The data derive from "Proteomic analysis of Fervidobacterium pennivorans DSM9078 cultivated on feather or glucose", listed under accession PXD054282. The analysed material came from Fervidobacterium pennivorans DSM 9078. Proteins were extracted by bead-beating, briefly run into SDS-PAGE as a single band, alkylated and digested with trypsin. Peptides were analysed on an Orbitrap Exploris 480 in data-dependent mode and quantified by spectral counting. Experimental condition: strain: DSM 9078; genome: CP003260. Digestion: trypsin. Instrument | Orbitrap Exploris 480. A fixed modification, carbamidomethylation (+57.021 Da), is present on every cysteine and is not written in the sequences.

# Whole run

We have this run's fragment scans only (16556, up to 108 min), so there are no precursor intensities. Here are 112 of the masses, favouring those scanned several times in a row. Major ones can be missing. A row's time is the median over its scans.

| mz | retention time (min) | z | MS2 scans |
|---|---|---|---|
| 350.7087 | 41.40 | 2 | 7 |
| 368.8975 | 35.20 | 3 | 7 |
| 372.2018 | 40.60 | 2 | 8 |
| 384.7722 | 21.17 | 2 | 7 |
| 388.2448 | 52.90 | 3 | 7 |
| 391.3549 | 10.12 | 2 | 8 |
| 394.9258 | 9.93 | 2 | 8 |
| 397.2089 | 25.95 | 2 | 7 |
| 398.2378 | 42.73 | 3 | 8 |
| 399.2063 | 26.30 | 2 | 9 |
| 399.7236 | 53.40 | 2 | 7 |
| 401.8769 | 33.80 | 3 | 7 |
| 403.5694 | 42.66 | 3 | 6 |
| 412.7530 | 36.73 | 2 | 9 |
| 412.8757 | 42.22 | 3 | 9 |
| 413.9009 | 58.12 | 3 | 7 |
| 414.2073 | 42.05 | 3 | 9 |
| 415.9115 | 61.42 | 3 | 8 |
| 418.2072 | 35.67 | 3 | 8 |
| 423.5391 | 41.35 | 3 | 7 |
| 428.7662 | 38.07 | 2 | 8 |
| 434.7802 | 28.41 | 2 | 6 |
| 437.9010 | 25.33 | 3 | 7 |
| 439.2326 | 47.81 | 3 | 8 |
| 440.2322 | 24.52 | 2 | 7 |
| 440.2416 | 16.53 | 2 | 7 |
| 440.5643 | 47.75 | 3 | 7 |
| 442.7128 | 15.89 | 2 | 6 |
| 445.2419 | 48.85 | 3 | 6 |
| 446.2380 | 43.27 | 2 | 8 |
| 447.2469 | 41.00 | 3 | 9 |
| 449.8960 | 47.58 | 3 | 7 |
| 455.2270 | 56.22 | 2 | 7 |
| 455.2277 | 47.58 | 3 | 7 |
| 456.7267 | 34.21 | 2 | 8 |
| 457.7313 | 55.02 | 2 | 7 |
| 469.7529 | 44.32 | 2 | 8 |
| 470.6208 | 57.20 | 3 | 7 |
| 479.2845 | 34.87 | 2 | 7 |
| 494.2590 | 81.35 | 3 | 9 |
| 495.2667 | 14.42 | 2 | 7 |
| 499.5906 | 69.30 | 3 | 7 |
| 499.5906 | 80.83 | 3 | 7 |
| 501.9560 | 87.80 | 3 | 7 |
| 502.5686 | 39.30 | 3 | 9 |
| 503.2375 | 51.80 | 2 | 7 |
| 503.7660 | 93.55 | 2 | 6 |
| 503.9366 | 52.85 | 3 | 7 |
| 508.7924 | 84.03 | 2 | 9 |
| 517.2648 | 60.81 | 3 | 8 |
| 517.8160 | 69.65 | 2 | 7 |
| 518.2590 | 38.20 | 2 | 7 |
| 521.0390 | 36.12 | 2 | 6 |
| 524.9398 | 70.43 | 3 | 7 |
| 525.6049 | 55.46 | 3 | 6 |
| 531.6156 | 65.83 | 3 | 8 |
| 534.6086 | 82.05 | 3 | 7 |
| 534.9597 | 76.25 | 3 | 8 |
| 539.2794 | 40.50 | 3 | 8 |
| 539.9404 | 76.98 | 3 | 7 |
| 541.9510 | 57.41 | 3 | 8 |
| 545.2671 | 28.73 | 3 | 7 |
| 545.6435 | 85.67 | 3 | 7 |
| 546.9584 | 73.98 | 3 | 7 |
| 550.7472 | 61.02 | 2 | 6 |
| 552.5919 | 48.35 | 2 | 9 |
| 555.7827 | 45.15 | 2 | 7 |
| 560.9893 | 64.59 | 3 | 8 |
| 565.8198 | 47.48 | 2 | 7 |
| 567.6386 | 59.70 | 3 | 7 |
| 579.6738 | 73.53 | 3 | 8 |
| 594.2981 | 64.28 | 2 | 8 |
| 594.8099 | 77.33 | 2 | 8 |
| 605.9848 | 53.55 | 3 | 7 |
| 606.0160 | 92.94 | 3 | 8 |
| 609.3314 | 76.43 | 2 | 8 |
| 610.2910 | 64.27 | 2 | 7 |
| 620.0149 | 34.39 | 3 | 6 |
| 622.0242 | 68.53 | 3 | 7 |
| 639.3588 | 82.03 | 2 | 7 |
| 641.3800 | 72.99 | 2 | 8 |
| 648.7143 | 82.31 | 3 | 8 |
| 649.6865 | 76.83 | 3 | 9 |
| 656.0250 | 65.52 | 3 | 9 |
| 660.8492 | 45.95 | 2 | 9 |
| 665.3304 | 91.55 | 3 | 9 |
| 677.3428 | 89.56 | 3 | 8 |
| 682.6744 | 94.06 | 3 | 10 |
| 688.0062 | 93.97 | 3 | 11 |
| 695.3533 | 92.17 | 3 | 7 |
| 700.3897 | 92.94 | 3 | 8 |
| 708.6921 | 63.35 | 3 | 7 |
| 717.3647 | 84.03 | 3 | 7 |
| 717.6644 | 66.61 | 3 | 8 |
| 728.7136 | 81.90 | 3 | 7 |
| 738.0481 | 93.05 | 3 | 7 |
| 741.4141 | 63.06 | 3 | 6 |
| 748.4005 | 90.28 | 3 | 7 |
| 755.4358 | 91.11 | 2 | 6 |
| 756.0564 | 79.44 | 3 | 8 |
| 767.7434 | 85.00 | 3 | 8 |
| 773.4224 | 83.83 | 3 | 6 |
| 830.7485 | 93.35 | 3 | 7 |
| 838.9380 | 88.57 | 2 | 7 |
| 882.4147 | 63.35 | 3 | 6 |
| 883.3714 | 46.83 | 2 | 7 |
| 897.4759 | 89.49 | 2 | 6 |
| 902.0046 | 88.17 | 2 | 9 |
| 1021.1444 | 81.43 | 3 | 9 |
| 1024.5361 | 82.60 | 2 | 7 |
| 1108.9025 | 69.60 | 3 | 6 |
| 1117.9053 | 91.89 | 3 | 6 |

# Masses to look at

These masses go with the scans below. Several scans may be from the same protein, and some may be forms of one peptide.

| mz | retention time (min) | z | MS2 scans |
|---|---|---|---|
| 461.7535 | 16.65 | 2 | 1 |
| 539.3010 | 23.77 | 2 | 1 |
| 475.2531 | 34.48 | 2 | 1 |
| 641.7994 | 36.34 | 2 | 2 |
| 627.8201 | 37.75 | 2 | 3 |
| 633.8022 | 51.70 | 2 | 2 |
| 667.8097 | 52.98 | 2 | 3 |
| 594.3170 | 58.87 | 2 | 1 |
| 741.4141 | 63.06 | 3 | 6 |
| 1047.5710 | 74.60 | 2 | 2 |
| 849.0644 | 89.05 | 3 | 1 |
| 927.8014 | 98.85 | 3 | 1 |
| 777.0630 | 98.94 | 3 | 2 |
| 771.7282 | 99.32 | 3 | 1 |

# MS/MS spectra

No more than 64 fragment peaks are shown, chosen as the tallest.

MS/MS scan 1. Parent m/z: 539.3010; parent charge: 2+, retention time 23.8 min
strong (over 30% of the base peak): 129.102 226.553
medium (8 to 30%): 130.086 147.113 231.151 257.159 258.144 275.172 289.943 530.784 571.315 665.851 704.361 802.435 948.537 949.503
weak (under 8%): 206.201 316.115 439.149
Best hit: KFGEEIVQK
Confidence: 0.99
Protein: 2-oxoacid:acceptor oxidoreductase, gamma subunit, pyruvate/2-ketoisovalerate family (Ferpe_1203, H9UCP8)
Marked peaks: y1 (147.113), y2 (275.172), y7 (802.435), y8 (949.503), b6 (704.361), y1-H2O (129.102), y1-NH3 (130.086), y2-H2O (257.159), y2-NH3 (258.144), parent-NH3++ (530.784), int. GEE (316.115)

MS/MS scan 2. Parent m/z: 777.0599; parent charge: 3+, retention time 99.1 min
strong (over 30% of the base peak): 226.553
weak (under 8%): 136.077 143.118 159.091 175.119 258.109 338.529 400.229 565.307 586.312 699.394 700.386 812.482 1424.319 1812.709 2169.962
Best hit: AADLM(ox)ELDPNIGNFLLWPQR
Confidence: 0.90
Protein: Glutamate dehydrogenase (Ferpe_1357, H9UD41)
Marked peaks: y1 (175.119), y3 (400.229), y4 (586.312), y5 (699.394), y6 (812.482), b3 (258.109), W immonium (159.091)

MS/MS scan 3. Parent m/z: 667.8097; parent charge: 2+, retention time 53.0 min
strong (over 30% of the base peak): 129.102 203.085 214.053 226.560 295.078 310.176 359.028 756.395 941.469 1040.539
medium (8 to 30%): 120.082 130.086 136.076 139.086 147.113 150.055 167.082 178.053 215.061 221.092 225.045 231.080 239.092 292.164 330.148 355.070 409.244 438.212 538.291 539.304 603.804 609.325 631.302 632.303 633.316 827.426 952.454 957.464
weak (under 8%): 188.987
Best hit: M(ox)M(ox)VNAFAEVYK
Confidence: 0.99
Protein: Glutamate dehydrogenase (Ferpe_1357, H9UD41)
Marked peaks: y1 (147.113), y2 (310.176), y3 (409.244), y4 (538.291), y5 (609.325), y6 (756.395), y7 (827.426), y8 (941.469), y9 (1040.539), b2 (295.078), y1-H2O (129.102), y1-NH3 (130.086), y2-H2O (292.164), b2-CH4SO (231.080), b3-CH4SO (330.148), F immonium (120.082), Y immonium (136.076)

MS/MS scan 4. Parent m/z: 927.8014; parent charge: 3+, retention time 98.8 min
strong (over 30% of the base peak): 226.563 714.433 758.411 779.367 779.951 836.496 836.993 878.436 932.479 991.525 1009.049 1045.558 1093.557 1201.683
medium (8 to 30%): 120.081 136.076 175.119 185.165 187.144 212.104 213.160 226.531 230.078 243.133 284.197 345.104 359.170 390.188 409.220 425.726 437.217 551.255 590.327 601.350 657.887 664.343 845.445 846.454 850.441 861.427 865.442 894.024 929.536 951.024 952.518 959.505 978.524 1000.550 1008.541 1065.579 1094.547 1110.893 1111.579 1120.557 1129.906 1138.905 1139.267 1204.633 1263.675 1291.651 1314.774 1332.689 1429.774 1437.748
Best hit: IVAVSDVSGGLYNENGLDIDDLIAYR
Confidence: 0.90
Protein: Glutamate dehydrogenase (Ferpe_1357, H9UD41)
Marked peaks: y1 (175.119), y3 (409.220), y7 (865.442), y8 (978.524), y9 (1093.557), b2 (213.160), b3 (284.197), a2 (185.165), Y immonium (136.076)

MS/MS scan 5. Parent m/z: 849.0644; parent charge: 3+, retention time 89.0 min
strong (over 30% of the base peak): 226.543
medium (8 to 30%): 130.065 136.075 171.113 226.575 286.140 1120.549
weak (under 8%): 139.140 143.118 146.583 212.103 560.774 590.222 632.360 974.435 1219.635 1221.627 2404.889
Best hit: no peptide assigned

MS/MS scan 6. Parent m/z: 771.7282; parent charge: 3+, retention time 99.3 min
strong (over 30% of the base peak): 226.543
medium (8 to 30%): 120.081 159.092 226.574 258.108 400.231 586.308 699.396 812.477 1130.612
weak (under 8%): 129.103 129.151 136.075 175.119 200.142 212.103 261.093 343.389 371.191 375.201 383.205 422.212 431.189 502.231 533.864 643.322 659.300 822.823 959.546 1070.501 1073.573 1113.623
Relative to scan 2, the neutral mass is about 16.00 Da lighter. The peaks in common include scan 2's b3, y1, y3, y4, y5 and y6.
Best hit: AADLMELDPNIGNFLLWPQR
Confidence: 0.99
Protein: Glutamate dehydrogenase (Ferpe_1357, H9UD41)
Marked peaks: y1 (175.119), y3 (400.231), y4 (586.308), y5 (699.396), y6 (812.477), y7 (959.546), y8 (1073.573), y9 (1130.612), b3 (258.108), b4 (371.191), b5 (502.231), y3-NH3 (383.205), int. PN (212.103), int. NFL (375.201), int. PNIGNF (643.322), F immonium (120.081), W immonium (159.092)

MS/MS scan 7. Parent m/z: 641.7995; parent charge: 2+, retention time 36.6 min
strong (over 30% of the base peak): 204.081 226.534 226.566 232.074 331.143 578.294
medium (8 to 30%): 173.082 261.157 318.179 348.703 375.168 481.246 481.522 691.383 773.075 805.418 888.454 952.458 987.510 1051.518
Best hit: CAVM(ox)NLPYGGGK
Confidence: 0.99
Protein: Glutamate dehydrogenase (Ferpe_1357, H9UD41)
Marked peaks: y3 (261.157), y4 (318.179), y5 (481.246), y6 (578.294), y7 (691.383), y8 (805.418), y9 (952.458), y10 (1051.518), b2 (232.074), b3 (331.143), y9-CH4SO (888.454), a2 (204.081), int. M(ox)NL (375.168)

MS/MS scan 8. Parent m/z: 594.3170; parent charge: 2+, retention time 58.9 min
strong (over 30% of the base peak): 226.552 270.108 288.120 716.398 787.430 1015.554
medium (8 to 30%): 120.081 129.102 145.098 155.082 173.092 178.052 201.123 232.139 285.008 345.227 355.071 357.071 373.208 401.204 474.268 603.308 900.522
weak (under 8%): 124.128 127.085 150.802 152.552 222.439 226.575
Best hit: ATDIALEELGR
Confidence: 0.99
Protein: 2-oxoacid:acceptor oxidoreductase, gamma subunit, pyruvate/2-ketoisovalerate family (Ferpe_1203, H9UCP8)
Marked peaks: y2 (232.139), y3 (345.227), y4 (474.268), y5 (603.308), y6 (716.398), y7 (787.430), y8 (900.522), y9 (1015.554), b2 (173.092), b3 (288.120), b4 (401.204), b2-H2O (155.082), b3-H2O (270.108), a2 (145.098), a4 (373.208)

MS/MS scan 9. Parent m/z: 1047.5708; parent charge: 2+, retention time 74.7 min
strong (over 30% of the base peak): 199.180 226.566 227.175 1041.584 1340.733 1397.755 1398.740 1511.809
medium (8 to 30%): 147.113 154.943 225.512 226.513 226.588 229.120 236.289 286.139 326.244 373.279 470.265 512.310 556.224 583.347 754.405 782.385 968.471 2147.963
Best hit: IIVEGANGPTTPEAEEILIK
Confidence: 0.90
Protein: Glutamate dehydrogenase (Ferpe_1357, H9UD41)
Marked peaks: y1 (147.113), y3 (373.279), y9 (1041.584), y12 (1340.733), y13 (1397.755), y14 (1511.809), b2 (227.175), b3 (326.244), b5 (512.310), b6 (583.347), b8 (754.405), a2 (199.180), int. VE (229.120), int. VEG (286.139), int. PEAEE (556.224)

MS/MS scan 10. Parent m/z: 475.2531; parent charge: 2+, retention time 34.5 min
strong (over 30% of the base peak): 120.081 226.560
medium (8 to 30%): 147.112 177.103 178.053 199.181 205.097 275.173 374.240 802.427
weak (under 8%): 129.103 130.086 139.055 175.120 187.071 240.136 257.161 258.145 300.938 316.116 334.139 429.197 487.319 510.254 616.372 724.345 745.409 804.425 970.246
Against scan 1, this peptide measures about 128.10 Da lighter. The peaks in common include that scan's y1, y2 and y7.
Best hit: FGEEIVQK
Confidence: 0.99
Protein: 2-oxoacid:acceptor oxidoreductase, gamma subunit, pyruvate/2-ketoisovalerate family (Ferpe_1203, H9UCP8)
Marked peaks: y1 (147.112), y2 (275.173), y3 (374.240), y4 (487.319), y5 (616.372), y6 (745.409), y7 (802.427), b2 (205.097), b3 (334.139), y1-H2O (129.103), y1-NH3 (130.086), y2-H2O (257.161), y2-NH3 (258.145), a2 (177.103), int. GE (187.071), int. GEE (316.116), int. GEEI (429.197), F immonium (120.081)

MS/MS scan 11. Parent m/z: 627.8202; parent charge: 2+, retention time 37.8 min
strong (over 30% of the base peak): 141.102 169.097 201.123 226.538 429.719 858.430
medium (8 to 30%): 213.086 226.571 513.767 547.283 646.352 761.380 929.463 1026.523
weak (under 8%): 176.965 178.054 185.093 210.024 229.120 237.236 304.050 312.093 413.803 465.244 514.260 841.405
Best hit: DIPAPDVNTNAK
Confidence: 0.99
Protein: Glutamate dehydrogenase (Ferpe_1357, H9UD41)
Marked peaks: y5 (547.283), y6 (646.352), y7 (761.380), y8 (858.430), y8++ (429.719), y9 (929.463), y9++ (465.244), y10 (1026.523), y10++ (513.767), b2 (229.120), y8-NH3 (841.405), a2 (201.123), int. PA-CO (141.102), int. PA (169.097), int. PD-CO (185.093), int. PD (213.086)

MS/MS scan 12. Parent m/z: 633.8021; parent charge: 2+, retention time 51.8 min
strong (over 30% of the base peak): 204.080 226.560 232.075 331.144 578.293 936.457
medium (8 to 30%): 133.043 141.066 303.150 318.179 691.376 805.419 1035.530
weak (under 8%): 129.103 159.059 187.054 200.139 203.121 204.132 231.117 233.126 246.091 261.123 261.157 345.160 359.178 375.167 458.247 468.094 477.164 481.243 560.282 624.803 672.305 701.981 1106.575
Compared with scan 7, the neutral mass is about 15.99 Da lighter. The peaks in common include that scan's b2, b3, y3, y4, y5, y6, y7 and y8. Moved by the same mass: scan 7's y9 to 936.457, y10 to 1035.530.
Best hit: CAVMNLPYGGGK
Confidence: 0.99
Protein: Glutamate dehydrogenase (Ferpe_1357, H9UD41)
Marked peaks: y2 (204.132), y3 (261.157), y4 (318.179), y5 (481.243), y6 (578.293), y7 (691.376), y8 (805.419), y9 (936.457), y10 (1035.530), y11 (1106.575), b2 (232.075), b3 (331.144), y1-H2O (129.103), a1 (133.043), a2 (204.080), a3 (303.150), parent-H2O++ (624.803), int. VM-CO (203.121), int. VM (231.117), int. PY-CO (233.126), int. MN (246.091), int. PY (261.123), int. VMN (345.160), int. MNL (359.178), int. PYGG (375.167)

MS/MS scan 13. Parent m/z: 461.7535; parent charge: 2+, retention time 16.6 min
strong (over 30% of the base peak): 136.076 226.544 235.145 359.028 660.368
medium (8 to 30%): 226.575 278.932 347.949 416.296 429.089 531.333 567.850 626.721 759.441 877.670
Best hit: YVEDKIR
Confidence: 0.99
Protein: 2-oxoacid:acceptor oxidoreductase, gamma subunit, pyruvate/2-ketoisovalerate family (Ferpe_1203, H9UCP8)
Marked peaks: y3 (416.296), y4 (531.333), y5 (660.368), y6 (759.441), a2 (235.145), Y immonium (136.076)

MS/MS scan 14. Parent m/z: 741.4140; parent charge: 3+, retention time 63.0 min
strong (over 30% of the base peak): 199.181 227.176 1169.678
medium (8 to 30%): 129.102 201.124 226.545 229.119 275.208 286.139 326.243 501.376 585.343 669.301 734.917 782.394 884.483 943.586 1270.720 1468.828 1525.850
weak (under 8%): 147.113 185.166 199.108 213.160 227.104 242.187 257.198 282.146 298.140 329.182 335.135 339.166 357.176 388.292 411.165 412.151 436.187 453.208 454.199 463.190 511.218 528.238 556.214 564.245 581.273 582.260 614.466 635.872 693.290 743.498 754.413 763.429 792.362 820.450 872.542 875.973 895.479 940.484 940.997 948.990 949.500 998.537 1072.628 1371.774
Relative to scan 9, this peptide measures about 128.09 Da heavier. Recurring here: scan 9's b2, b3, b8 and y1. Moved by the same mass: that scan's y3 to 501.376 (y4 here), y9 to 1169.678 (y10 here), y12 to 1468.828 (y13 here), y13 to 1525.850 (y14 here).
Best hit: IIVEGANGPTTPEAEEILIKK
Confidence: 0.99
Protein: Glutamate dehydrogenase (Ferpe_1357, H9UD41)
Marked peaks: y1 (147.113), y2 (275.208), y3 (388.292), y4 (501.376), y5 (614.466), y6 (743.498), y7 (872.542), y8 (943.586), y9 (1072.628), y10 (1169.678), y10++ (585.343), y11 (1270.720), y11++ (635.872), y12 (1371.774), y13 (1468.828), y13++ (734.917), y14 (1525.850), y14++ (763.429), y15++ (820.450), y17++ (884.483), y19++ (998.537), b2 (227.176), b3 (326.243), b8 (754.413), y1-H2O (129.102), y2-H2O (257.198), y17-NH3++ (875.973), y18-NH3++ (940.484), a2 (199.181), int. IV-CO (185.166), int. PT (199.108), int. VE-CO (201.124), int. IV (213.160), int. PE (227.104), int. VE (229.119), int. IK (242.187), int. VEG (286.139), int. PEA (298.140), int. VEGA (357.176)

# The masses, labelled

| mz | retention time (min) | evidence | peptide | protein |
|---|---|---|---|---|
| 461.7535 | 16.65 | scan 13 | YVEDKIR | 2-oxoacid:acceptor oxidoreductase, gamma subunit, pyruvate/2-ketoisovalerate family (H9UCP8) |
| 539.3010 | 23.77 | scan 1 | KFGEEIVQK | 2-oxoacid:acceptor oxidoreductase, gamma subunit, pyruvate/2-ketoisovalerate family (H9UCP8) |
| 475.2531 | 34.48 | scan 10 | FGEEIVQK | 2-oxoacid:acceptor oxidoreductase, gamma subunit, pyruvate/2-ketoisovalerate family (H9UCP8) |
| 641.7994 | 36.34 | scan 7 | CAVM(ox)NLPYGGGK | Glutamate dehydrogenase (H9UD41) |
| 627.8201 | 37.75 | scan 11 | DIPAPDVNTNAK | Glutamate dehydrogenase (H9UD41) |
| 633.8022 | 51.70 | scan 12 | CAVMNLPYGGGK | Glutamate dehydrogenase (H9UD41) |
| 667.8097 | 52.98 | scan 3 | M(ox)M(ox)VNAFAEVYK | Glutamate dehydrogenase (H9UD41) |
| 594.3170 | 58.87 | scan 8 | ATDIALEELGR | 2-oxoacid:acceptor oxidoreductase, gamma subunit, pyruvate/2-ketoisovalerate family (H9UCP8) |
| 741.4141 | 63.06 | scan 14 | IIVEGANGPTTPEAEEILIKK | Glutamate dehydrogenase (H9UD41) |
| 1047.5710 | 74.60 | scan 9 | IIVEGANGPTTPEAEEILIK | Glutamate dehydrogenase (H9UD41) |
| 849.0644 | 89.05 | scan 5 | unlabelled | - |
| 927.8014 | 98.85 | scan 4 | IVAVSDVSGGLYNENGLDIDDLIAYR | Glutamate dehydrogenase (H9UD41) |
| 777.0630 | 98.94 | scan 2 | AADLM(ox)ELDPNIGNFLLWPQR | Glutamate dehydrogenase (H9UD41) |
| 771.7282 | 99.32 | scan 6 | AADLMELDPNIGNFLLWPQR | Glutamate dehydrogenase (H9UD41) |

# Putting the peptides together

- Scans 1, 8, 10 and 13: 4 peptides of 2-oxoacid:acceptor oxidoreductase, gamma subunit, pyruvate/2-ketoisovalerate family (Ferpe_1203, H9UCP8). These scans cover residues 123-133, 155-161 and 167-175 of its 191 residues.
- Scans 2, 3, 4, 6, 7, 9, 11, 12 and 14: 7 peptides of Glutamate dehydrogenase (Ferpe_1357, H9UD41). These scans cover residues 26-45, 103-114, 149-160, 246-271, 321-341 and 384-394 of its 427 residues.